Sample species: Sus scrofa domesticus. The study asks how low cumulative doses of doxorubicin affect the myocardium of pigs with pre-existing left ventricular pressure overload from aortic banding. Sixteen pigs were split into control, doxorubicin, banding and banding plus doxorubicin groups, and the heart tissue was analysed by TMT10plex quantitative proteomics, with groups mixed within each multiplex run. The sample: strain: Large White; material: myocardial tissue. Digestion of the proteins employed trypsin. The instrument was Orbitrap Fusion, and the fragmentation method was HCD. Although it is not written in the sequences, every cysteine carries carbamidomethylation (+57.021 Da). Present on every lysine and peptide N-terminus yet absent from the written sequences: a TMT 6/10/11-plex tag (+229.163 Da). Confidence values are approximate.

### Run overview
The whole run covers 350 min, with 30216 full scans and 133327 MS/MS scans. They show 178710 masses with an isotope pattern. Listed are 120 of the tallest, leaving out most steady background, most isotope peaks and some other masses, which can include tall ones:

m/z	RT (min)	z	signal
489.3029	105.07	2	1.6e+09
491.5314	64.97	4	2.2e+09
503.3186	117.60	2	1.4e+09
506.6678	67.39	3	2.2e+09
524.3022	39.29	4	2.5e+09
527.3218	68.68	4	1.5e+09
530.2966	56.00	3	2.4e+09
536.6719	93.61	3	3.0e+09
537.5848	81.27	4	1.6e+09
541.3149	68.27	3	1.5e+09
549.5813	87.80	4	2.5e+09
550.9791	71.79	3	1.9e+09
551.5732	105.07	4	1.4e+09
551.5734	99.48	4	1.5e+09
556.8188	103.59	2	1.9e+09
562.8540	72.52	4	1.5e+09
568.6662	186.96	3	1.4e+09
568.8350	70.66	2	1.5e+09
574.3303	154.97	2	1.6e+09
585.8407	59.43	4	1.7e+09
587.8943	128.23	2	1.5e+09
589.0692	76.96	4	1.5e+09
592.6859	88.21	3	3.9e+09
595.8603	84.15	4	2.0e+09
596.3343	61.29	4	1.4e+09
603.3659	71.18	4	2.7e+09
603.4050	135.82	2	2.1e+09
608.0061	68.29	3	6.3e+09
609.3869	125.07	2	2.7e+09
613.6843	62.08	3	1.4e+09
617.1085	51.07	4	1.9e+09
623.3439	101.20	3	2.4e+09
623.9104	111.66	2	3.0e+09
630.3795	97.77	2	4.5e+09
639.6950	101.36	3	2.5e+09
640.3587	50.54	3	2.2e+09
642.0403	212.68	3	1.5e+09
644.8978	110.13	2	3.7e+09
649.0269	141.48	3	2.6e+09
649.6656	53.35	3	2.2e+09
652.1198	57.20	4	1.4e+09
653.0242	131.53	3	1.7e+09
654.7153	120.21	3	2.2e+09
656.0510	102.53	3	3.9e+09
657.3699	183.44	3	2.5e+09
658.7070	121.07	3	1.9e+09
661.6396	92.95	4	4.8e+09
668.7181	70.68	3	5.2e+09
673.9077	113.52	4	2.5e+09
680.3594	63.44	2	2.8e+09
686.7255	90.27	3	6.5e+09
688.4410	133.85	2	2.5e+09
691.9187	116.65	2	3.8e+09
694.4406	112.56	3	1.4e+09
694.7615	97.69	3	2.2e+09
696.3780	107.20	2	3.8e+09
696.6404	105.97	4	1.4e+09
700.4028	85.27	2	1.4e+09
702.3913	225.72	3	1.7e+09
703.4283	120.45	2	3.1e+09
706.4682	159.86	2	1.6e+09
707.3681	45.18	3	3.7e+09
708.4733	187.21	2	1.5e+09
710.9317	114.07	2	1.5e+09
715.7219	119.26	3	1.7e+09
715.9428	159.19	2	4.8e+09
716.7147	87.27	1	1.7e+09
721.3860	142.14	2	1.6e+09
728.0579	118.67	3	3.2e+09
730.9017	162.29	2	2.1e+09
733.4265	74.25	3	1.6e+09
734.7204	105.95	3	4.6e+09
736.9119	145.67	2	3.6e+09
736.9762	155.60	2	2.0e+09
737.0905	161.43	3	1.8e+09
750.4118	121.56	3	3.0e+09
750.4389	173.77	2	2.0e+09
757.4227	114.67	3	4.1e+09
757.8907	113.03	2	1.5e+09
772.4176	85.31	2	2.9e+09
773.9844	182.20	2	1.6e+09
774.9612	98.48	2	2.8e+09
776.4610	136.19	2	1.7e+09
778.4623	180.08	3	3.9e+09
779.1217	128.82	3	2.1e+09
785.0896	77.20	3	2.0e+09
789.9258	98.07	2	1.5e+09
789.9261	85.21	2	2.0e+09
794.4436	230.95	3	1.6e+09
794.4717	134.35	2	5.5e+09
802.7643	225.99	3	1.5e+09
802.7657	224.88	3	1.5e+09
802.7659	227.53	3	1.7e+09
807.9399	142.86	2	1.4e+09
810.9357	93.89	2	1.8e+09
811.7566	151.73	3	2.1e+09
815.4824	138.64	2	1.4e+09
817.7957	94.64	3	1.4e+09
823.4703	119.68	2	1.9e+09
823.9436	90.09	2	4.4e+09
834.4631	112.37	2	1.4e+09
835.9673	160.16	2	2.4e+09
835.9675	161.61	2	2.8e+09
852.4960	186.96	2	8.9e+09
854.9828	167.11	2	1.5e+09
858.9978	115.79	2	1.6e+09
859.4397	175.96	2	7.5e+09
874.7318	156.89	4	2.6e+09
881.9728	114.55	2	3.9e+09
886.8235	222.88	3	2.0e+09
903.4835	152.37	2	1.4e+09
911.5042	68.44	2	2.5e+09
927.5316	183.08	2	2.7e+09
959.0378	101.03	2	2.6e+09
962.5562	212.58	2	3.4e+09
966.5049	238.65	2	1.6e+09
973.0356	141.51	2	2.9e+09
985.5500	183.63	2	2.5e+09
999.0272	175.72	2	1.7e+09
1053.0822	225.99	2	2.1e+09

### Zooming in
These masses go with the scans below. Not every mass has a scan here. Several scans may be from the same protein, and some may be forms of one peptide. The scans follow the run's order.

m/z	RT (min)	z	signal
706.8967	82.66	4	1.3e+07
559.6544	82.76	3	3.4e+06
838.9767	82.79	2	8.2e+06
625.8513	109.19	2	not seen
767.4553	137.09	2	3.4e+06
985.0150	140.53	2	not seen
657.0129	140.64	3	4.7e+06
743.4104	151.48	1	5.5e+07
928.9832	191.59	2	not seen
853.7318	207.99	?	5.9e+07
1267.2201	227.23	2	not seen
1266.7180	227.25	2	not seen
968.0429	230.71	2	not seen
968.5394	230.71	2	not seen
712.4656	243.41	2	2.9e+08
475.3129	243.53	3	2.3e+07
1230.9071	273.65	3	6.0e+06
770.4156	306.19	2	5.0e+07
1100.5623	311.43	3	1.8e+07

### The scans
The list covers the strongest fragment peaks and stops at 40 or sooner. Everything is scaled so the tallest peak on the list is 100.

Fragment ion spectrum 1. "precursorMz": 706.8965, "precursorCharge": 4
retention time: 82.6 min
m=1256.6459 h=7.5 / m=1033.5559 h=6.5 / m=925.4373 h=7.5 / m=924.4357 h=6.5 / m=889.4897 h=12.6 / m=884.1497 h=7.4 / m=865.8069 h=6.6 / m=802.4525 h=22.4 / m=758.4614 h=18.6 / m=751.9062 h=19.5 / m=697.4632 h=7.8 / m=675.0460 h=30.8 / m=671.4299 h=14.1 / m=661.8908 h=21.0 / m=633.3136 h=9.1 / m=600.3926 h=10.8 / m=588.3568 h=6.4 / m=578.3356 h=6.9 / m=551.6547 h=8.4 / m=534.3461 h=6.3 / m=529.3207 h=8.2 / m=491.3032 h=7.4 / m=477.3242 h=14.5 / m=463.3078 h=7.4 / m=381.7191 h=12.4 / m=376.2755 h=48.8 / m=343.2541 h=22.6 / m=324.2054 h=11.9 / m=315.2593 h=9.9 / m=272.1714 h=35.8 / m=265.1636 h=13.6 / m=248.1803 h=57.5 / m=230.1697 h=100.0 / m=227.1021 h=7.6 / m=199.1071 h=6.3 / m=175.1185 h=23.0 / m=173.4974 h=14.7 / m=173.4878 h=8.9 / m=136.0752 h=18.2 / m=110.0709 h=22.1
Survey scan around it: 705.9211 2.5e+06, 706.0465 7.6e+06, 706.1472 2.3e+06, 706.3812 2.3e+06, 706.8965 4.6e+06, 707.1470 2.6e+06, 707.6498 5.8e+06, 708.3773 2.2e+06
Call: SLTGVDYKPVSVTGAEDRDK (good, 90%)
From: Bifunctional glutamate/proline--tRNA ligase (EPRS1, A0A8D1MZQ5)
Ions assigned:
ion	m/z
Imm-Y	136.0752
tag ion	230.1697
y3++	324.2054
y1+	376.2755
y4++	381.7191
y2+	491.3032
b4+	588.3568
b8++	661.8908
y14+++	675.0460
y12++	751.9062
b6+	802.4525

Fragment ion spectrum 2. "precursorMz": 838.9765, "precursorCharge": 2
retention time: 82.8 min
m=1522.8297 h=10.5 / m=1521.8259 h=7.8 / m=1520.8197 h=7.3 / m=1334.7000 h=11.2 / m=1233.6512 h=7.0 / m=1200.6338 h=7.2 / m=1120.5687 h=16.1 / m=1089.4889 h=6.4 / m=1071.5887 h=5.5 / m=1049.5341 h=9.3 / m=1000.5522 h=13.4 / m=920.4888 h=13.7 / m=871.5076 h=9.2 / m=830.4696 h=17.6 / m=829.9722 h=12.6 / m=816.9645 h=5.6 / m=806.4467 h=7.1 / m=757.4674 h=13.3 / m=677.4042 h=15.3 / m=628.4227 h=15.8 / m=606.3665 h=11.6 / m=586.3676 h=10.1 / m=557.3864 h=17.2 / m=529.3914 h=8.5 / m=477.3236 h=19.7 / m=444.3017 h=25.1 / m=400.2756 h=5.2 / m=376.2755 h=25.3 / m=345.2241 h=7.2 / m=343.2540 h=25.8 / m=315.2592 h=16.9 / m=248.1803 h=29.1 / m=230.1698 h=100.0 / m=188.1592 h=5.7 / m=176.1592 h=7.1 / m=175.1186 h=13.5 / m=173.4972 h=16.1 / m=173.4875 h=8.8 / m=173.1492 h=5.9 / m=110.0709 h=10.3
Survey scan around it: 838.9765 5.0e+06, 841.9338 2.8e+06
Call: LTLAENEAETK (firm, 99%)
From: Bifunctional glutamate/proline--tRNA ligase (EPRS1, A0A8D1MZQ5)
Ions assigned:
ion	m/z
tag ion	230.1698
a1+	315.2592
b1+	343.2540
y1+	376.2755
b2+	444.3017
y2+	477.3236
a3+	529.3914
b3+	557.3864
y3+	606.3665
b4+	628.4227
y4+	677.4042
b5+	757.4674
y5+	806.4467
precursor-H2O++	829.9722
precursor-NH3++	830.4696
b6+	871.5076
y6+	920.4888
b7+	1000.5522
y7+	1049.5341
b8+	1071.5887
y8+	1120.5687
b9+	1200.6338
y9+	1233.6512
y10+	1334.7000

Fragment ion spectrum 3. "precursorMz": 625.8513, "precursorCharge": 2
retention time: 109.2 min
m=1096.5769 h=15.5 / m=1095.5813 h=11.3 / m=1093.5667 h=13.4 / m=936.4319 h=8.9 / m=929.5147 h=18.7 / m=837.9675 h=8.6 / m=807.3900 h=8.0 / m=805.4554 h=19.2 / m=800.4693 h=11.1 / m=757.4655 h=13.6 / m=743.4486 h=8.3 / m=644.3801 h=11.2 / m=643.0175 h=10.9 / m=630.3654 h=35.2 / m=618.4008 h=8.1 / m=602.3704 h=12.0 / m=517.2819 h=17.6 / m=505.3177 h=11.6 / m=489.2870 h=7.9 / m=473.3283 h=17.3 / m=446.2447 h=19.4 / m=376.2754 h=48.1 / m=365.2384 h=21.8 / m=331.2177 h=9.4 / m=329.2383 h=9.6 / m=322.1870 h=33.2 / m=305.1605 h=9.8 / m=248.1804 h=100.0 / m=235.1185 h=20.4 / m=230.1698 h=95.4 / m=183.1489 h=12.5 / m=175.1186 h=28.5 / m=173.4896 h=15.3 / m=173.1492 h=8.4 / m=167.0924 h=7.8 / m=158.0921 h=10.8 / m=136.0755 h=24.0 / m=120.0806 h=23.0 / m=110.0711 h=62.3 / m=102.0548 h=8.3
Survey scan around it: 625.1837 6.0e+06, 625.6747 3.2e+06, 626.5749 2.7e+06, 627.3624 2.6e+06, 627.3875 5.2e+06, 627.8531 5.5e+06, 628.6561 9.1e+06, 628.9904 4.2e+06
Call: TDALIGEFR (firm, 99%)
From: Dysferlin (A0A8D0WS70)
Ions assigned:
ion	m/z
Imm-E	102.0548
Imm-F	120.0806
y1-NH3+	158.0921
y1+	175.1186
tag ion	230.1698
y2-NH3+	305.1605
y2+	322.1870
b1+	331.2177
b2+	446.2447
a3+	489.2870
b3+	517.2819
a4+	602.3704
b4+	630.3654
b5+	743.4486
b6+	800.4693
y7+	805.4554
b7+	929.5147

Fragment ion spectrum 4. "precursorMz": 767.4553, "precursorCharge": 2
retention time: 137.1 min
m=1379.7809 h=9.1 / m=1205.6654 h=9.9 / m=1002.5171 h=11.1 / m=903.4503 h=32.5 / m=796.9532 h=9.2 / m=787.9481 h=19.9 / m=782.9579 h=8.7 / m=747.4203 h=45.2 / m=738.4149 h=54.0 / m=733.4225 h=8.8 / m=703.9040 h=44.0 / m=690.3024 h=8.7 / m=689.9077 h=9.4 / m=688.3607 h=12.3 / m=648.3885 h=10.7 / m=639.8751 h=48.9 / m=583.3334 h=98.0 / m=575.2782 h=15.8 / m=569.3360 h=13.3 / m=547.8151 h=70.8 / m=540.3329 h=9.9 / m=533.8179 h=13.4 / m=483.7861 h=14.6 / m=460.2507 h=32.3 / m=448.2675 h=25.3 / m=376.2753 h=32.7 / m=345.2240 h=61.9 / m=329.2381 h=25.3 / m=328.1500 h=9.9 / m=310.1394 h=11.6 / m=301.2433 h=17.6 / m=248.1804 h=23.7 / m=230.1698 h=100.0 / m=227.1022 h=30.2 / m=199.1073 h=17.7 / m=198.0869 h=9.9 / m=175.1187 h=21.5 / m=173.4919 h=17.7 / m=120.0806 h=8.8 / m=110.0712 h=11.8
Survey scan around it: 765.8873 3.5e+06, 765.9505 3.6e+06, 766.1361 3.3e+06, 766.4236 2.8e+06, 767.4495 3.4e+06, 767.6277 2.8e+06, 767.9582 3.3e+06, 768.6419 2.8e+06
Call: VIQHCPPPK (tentative, 40%); or SRRQAGGQSK isolated at M+1 (speculative, 15%); or something else (tentative, 45%)
More than one sequence is compatible with the scan.
From: Receptor tyrosine kinase like orphan receptor 1 (ROR1, A0A8D0QCG8), if the peptide is right
Ions assigned for the first candidate:
ion	m/z
Imm-H	110.0712
tag ion	230.1698
a1+	301.2433
b1+	329.2381
b4-H2O++	345.2240
y1+	376.2753
y8+	1205.6654

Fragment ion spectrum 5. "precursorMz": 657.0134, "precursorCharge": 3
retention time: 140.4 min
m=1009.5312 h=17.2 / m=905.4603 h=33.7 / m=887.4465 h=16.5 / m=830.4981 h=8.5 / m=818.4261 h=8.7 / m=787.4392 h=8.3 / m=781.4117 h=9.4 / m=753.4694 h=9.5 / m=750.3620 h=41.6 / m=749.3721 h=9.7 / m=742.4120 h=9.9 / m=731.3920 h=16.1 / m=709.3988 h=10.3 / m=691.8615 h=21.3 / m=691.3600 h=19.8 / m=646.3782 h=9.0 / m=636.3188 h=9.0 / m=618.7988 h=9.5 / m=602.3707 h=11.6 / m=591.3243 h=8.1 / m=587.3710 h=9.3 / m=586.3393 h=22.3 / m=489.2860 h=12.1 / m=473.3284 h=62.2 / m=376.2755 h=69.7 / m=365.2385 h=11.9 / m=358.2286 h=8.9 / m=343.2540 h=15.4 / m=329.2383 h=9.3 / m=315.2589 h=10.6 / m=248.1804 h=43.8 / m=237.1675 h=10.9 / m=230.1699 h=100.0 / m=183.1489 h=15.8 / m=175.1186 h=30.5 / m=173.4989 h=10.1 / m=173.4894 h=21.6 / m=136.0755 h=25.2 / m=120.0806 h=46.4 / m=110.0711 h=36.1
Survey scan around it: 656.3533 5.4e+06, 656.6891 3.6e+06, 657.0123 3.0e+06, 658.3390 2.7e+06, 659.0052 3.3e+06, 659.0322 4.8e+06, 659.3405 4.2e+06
Call: VTWDSSFCAVNPK (firm, 99%)
From: Coronin (A0A4X1TZK1)
Ions assigned:
ion	m/z
Imm-F	120.0806
tag ion	230.1699
y2++	237.1675
b1+	329.2383
y1+	376.2755
y2+	473.3284
y3+	587.3710
b4+	731.3920
b5+	818.4261
b6-H2O+	887.4465
b6+	905.4603

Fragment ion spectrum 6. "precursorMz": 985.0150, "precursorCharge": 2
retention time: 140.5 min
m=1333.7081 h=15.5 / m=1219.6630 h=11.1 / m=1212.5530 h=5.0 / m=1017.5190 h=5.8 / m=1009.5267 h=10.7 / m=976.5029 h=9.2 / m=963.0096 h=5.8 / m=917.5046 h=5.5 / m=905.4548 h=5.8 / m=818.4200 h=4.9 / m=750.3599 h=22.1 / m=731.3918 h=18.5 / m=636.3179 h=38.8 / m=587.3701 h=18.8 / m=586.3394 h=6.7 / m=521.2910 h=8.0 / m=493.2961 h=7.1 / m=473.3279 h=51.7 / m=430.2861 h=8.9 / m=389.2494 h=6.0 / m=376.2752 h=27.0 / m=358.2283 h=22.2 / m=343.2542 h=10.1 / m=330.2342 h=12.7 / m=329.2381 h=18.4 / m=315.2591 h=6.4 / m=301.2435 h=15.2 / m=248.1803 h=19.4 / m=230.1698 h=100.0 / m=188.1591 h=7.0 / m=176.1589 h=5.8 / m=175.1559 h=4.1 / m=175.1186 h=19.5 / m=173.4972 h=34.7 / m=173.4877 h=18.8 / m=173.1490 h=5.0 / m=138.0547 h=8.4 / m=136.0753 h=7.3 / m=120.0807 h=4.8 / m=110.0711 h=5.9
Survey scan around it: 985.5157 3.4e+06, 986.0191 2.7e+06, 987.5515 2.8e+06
The same neutral mass as scan 5, at another charge and at about the same time. Shared peaks include that scan's b1+, b4+, b5+, b6+, y1+, y2+ and y3+.
Call: VTWDSSFCAVNPK (firm, 99%)
From: Coronin (A0A4X1TZK1)
Ions assigned:
ion	m/z
Imm-F	120.0807
tag ion	230.1698
a1+	301.2435
b1+	329.2381
y1+	376.2752
b2+	430.2861
y2+	473.3279
y3+	587.3701
b4+	731.3918
b5+	818.4200
b6+	905.4548
y6+	917.5046
precursor-NH3++	976.5029
b8+	1212.5530

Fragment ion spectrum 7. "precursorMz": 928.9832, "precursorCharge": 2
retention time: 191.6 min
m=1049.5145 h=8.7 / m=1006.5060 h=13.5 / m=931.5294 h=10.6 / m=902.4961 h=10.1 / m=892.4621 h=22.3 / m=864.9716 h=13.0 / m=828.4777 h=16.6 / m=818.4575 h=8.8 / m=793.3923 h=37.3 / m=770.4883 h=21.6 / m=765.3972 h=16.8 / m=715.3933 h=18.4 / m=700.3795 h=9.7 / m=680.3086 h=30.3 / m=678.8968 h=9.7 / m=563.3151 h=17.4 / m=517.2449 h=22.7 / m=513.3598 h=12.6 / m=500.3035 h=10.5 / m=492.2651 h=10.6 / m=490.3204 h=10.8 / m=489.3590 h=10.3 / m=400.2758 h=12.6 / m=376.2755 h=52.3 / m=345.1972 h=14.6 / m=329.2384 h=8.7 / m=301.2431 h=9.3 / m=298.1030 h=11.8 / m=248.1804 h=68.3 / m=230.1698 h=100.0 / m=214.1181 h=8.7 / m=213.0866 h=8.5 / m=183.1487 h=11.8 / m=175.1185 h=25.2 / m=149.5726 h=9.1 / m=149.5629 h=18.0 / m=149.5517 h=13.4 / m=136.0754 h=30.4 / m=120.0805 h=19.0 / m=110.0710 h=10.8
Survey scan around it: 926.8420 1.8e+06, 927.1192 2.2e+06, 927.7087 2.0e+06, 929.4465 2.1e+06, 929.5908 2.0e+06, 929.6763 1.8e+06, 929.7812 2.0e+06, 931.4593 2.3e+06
Call: DFTATFGPLDSLSTR (good, 90%)
From: Pyruvate carboxylase (A0A8D1FAS8)
Ions assigned:
ion	m/z
Imm-F	120.0805
y1+	175.1185
tag ion	230.1698
b1+	345.1972
b2+	492.2651
y5+	563.3151
b5+	765.3972

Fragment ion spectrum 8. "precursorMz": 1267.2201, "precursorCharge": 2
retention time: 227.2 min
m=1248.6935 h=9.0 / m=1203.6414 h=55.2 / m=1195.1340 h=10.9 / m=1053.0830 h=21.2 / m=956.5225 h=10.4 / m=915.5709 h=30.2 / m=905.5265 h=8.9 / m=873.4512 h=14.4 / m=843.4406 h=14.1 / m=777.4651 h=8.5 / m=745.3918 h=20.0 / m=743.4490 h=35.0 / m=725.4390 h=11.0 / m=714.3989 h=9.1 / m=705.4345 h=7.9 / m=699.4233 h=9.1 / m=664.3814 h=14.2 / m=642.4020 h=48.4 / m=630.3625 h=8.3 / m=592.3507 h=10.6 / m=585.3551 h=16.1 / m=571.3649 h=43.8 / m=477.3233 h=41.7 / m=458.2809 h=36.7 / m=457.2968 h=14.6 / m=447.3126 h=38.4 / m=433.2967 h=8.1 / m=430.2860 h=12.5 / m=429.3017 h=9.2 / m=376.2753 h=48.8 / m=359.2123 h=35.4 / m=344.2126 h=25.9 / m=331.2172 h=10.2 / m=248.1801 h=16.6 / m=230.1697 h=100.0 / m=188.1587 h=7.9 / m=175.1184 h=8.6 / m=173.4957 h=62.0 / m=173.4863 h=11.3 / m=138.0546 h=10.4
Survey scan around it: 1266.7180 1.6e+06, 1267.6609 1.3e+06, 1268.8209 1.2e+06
Call: EVLATPSLSASFNAPLLDTK isolated at M+1 (firm, 98%)
From: Dysferlin (A0A8D0WS70)
Ions assigned:
ion	m/z
tag ion	230.1697
a1+	331.2172
b1+	359.2123
y1+	376.2753
a2+	430.2860
b2+	458.2809
y2+	477.3233
b3+	571.3649
y3+	592.3507
b4+	642.4020
y4+	705.4345
b5-H2O+	725.4390
b5+	743.4490
y6+	915.5709

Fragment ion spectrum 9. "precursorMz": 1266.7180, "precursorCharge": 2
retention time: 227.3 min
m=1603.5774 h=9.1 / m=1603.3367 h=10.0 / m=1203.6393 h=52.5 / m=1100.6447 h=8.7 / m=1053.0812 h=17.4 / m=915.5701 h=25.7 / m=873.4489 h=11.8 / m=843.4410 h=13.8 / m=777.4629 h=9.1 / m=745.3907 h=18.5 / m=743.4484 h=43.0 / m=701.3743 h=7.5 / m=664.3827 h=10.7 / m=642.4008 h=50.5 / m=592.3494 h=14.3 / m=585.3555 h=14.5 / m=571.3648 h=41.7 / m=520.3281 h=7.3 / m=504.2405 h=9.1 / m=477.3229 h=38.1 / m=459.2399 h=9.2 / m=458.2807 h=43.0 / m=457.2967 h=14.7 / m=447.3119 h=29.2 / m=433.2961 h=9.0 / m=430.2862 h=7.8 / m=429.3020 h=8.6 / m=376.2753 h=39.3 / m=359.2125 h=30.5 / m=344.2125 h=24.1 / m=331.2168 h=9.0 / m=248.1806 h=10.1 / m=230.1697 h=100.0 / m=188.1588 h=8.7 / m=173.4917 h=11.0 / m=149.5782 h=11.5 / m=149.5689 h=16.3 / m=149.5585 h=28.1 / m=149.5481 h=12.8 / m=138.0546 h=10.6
Call: EVLATPSLSASFNAPLLDTK (firm, 99%)
From: Dysferlin (A0A8D0WS70)
Ions assigned:
ion	m/z
tag ion	230.1697
a1+	331.2168
b1+	359.2125
y1+	376.2753
a2+	430.2862
b2+	458.2807
y2+	477.3229
b3+	571.3648
y3+	592.3494
b4+	642.4008
b5+	743.4484
y6+	915.5701
y8+	1100.6447

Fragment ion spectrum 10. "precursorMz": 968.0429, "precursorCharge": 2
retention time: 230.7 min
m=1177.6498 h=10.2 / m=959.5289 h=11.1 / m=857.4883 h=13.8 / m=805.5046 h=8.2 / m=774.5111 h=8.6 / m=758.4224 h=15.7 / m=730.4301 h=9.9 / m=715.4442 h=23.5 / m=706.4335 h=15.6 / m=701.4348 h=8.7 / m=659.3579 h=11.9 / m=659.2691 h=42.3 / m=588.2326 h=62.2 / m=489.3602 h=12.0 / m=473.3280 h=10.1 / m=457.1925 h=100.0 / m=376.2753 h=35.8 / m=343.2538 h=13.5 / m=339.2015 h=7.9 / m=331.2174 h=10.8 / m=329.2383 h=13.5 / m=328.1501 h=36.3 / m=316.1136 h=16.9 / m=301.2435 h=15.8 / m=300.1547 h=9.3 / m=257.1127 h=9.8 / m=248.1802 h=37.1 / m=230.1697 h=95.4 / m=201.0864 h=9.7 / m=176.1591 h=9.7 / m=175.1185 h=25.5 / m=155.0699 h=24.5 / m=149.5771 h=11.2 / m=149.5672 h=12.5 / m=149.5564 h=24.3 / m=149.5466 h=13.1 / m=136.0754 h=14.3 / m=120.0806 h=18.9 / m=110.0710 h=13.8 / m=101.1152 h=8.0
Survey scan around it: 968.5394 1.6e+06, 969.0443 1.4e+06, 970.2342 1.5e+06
Call: VSENVVFTDINSILR (good, 90%)
From: Bifunctional glutamate/proline--tRNA ligase (EPRS1, A0A8D1MZQ5)
Ions assigned:
ion	m/z
Imm-F	120.0806
y1+	175.1185
tag ion	230.1697
a1+	301.2435
b1+	329.2383
b4+	659.3579
y6+	715.4442
a5+	730.4301
b5+	758.4224
b6+	857.4883
precursor-NH3++	959.5289
y10+	1177.6498

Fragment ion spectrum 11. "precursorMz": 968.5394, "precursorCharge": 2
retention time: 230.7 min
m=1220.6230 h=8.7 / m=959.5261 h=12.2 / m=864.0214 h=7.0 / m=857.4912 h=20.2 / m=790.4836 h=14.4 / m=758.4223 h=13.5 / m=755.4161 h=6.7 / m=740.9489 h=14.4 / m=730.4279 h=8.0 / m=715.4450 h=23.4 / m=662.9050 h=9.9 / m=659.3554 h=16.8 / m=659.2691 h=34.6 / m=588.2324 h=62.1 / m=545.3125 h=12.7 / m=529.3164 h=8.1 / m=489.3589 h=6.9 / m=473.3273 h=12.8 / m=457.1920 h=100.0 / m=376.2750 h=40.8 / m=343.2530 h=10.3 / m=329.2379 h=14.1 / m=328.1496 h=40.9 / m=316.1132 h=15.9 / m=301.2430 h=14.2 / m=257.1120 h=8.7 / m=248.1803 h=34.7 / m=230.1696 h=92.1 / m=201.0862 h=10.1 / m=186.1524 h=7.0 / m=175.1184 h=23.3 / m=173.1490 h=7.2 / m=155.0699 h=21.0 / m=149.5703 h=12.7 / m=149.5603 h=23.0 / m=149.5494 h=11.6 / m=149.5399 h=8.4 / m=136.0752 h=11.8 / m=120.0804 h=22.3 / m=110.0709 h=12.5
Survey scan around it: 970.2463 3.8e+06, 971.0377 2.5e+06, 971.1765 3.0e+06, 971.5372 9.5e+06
Call: VSENVVFTDINSILR isolated at M+1 (firm, 99%)
From: Bifunctional glutamate/proline--tRNA ligase (EPRS1, A0A8D1MZQ5)
Ions assigned:
ion	m/z
Imm-F	120.0804
y1+	175.1184
tag ion	230.1696
a1+	301.2430
b1+	329.2379
b3+	545.3125
b4+	659.3554
y6+	715.4450
a5+	730.4279
b5+	758.4223
b6+	857.4912
precursor-NH3++	959.5261
b9+	1220.6230

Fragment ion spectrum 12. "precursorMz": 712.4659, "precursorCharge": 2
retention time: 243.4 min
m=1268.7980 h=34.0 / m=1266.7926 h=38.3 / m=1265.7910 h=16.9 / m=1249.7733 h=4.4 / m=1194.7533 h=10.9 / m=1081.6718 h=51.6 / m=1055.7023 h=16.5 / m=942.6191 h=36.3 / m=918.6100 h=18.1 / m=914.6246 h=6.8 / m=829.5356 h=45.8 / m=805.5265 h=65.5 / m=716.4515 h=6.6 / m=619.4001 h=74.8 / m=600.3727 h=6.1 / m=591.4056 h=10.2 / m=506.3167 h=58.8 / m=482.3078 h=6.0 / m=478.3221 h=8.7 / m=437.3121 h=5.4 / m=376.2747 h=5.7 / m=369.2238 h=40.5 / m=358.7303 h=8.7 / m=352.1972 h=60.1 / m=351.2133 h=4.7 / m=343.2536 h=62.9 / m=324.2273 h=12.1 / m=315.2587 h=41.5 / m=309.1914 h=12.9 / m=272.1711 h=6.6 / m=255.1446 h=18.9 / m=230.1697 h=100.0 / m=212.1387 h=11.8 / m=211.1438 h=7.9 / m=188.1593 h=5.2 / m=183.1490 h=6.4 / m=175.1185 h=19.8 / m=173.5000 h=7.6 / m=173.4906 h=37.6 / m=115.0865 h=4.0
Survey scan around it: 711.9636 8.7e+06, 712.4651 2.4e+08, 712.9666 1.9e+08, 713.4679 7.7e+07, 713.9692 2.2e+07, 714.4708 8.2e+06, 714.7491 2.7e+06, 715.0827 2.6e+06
Call: IYLPLLLPPR (firm, 99%)
From: ATP synthase F(0) complex subunit 8 (MT-ATP8, Q35914)
Ions assigned:
ion	m/z
y1+	175.1185
LP-CO internal	183.1490
LP internal	211.1438
tag ion	230.1697
y2-NH3+	255.1446
y2+	272.1711
a1+	315.2587
LPL internal	324.2273
b1+	343.2536
y3-H2O+	351.2133
y3-NH3+	352.1972
y3+	369.2238
LPLL internal	437.3121
a2+	478.3221
y4+	482.3078
b2+	506.3167
a3+	591.4056
b3+	619.4001
b4+	716.4515
y7+	805.5265
b5+	829.5356
a6+	914.6246
y8+	918.6100
b6+	942.6191
b7+	1055.7023
y9+	1081.6718

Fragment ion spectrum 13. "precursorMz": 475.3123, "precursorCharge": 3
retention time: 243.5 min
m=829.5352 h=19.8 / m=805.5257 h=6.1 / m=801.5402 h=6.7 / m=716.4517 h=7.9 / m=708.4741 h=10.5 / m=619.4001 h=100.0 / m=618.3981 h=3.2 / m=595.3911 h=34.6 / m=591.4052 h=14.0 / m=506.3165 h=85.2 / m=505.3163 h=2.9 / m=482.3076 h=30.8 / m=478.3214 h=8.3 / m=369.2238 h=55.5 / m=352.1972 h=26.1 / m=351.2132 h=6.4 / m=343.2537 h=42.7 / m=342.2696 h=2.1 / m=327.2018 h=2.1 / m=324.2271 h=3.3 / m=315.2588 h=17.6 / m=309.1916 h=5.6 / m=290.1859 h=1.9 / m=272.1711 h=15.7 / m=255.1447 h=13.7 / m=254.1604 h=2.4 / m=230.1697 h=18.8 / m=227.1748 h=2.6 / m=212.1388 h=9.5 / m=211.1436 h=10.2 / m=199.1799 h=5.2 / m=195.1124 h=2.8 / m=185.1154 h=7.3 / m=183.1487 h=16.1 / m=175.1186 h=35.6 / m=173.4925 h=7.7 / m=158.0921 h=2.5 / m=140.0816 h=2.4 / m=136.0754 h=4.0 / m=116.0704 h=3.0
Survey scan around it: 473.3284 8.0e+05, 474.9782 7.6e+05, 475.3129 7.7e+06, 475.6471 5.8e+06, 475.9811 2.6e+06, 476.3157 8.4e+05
The same neutral mass as scan 12, in a different charge state and at about the same time. Shared peaks include scan 12's b3+, b4+, b5+, y1+, y2+, y3+, y4+ and y7+.
Call: IYLPLLLPPR (firm, 99%)
From: ATP synthase F(0) complex subunit 8 (MT-ATP8, Q35914)
Ions assigned:
ion	m/z
Imm-Y	136.0754
y1-NH3+	158.0921
y1+	175.1186
LP-CO internal	183.1487
y3++	185.1154
PP internal	195.1124
LL-CO internal	199.1799
LP internal	211.1436
LL internal	227.1748
tag ion	230.1697
y2-H2O+	254.1604
y2-NH3+	255.1447
y2+	272.1711
a1+	315.2588
LPL internal	324.2271
b1+	343.2537
y3-H2O+	351.2132
y3-NH3+	352.1972
y3+	369.2238
a2+	478.3214
y4+	482.3076
b2+	506.3165
a3+	591.4052
y5+	595.3911
b3+	619.4001
y6+	708.4741
b4+	716.4517
a5+	801.5402
y7+	805.5257
b5+	829.5352

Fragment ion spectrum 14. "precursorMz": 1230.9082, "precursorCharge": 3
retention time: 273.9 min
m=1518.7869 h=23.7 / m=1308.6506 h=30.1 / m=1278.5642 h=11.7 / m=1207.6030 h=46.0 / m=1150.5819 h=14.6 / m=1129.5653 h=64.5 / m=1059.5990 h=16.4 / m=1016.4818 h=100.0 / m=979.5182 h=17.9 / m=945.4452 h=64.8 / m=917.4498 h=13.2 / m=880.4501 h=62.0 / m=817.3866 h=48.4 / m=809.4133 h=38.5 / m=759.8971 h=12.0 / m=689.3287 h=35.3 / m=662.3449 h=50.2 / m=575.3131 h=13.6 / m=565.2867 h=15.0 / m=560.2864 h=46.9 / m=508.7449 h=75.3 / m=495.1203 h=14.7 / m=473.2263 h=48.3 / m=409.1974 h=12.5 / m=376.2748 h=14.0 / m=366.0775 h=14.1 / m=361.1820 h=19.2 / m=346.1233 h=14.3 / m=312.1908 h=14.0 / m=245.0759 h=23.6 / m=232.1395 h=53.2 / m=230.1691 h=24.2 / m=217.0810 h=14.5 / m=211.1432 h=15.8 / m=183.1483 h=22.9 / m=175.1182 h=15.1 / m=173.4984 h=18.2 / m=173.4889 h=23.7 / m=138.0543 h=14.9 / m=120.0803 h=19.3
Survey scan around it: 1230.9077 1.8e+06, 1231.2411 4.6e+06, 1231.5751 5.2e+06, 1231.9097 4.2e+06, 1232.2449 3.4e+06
Call: not identified

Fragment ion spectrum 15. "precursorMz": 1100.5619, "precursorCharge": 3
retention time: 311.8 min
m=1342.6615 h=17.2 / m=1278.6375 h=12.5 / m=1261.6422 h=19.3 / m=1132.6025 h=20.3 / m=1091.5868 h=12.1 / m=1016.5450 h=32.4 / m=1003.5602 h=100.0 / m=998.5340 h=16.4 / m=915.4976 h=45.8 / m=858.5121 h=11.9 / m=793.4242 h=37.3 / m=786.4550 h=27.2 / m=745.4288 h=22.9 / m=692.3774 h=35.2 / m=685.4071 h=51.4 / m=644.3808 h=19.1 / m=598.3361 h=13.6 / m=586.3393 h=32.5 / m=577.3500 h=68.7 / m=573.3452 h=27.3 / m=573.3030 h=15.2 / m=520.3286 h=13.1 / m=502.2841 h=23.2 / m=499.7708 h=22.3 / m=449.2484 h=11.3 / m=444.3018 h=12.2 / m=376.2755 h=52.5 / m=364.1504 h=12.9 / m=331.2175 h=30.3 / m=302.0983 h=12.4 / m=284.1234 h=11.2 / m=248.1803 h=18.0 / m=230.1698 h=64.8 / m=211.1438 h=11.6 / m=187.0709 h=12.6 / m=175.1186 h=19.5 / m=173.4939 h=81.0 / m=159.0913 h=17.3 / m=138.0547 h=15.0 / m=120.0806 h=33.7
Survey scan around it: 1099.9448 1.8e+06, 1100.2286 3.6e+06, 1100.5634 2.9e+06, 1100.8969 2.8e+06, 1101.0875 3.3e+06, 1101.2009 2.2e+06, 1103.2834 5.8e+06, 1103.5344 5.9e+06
Call: GRELEELEWDDLTQLPFTTM(+15.99)CIK isolated at M+1 (speculative, 35%); or GTSSHCRPQENISSRWMVPTSVERLR (speculative, 5%); or something else (tentative, 60%)
More than one sequence is compatible with the scan.
From: Cytochrome P450 4F22 (A0A8D0N558), if the peptide is right
Ions assigned for the first candidate:
ion	m/z
Imm-F	120.0806
Imm-W	159.0913
y1+	376.2755
y5++	449.2484
y6++	499.7708
y7++	573.3030
b4+	685.4071
y6+	998.5340

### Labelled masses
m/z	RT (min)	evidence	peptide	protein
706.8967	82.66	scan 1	SLTGVDYKPVSVTGAEDRDK	EPRS1
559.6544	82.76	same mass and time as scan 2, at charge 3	LTLAENEAETK	EPRS1
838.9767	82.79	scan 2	LTLAENEAETK	EPRS1
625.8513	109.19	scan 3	TDALIGEFR	Dysferlin (A0A8D0WS70)
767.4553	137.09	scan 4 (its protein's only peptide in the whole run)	VIQHCPPPK (only a guess)	ROR1, if the peptide is right (rests on one peptide)
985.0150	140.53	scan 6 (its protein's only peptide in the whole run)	VTWDSSFCAVNPK	Coronin (A0A4X1TZK1) (rests on one peptide)
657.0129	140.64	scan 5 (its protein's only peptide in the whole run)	VTWDSSFCAVNPK	Coronin (A0A4X1TZK1) (rests on one peptide)
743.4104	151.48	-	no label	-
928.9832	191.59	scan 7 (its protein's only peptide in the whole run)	DFTATFGPLDSLSTR	Pyruvate carboxylase (A0A8D1FAS8) (rests on one peptide)
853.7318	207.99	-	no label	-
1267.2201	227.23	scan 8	EVLATPSLSASFNAPLLDTK isolated at M+1	Dysferlin (A0A8D0WS70)
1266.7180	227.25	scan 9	EVLATPSLSASFNAPLLDTK	Dysferlin (A0A8D0WS70)
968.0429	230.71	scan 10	VSENVVFTDINSILR	EPRS1
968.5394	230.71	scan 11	VSENVVFTDINSILR isolated at M+1	EPRS1
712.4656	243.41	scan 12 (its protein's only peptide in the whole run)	IYLPLLLPPR	MT-ATP8 (rests on one peptide)
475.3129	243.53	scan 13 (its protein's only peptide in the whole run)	IYLPLLLPPR	MT-ATP8 (rests on one peptide)
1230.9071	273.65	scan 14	no label	-
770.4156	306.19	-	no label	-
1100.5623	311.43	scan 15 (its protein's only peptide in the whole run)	GRELEELEWDDLTQLPFTTM(+15.99)CIK isolated at M+1 (only a guess)	Cytochrome P450 4F22 (A0A8D0N558), if the peptide is right (rests on one peptide)

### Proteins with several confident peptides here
- Scans 1, 2, 10 and 11: 3 peptides of Bifunctional glutamate/proline--tRNA ligase (EPRS1, A0A8D1MZQ5). These scans cover residues 67-81, 976-995 and 1422-1432 of its 1544 residues.
- Scans 3, 8 and 9: 2 peptides of Dysferlin (A0A8D0WS70). These scans cover residues 91-110 and 328-336 of its 2123 residues.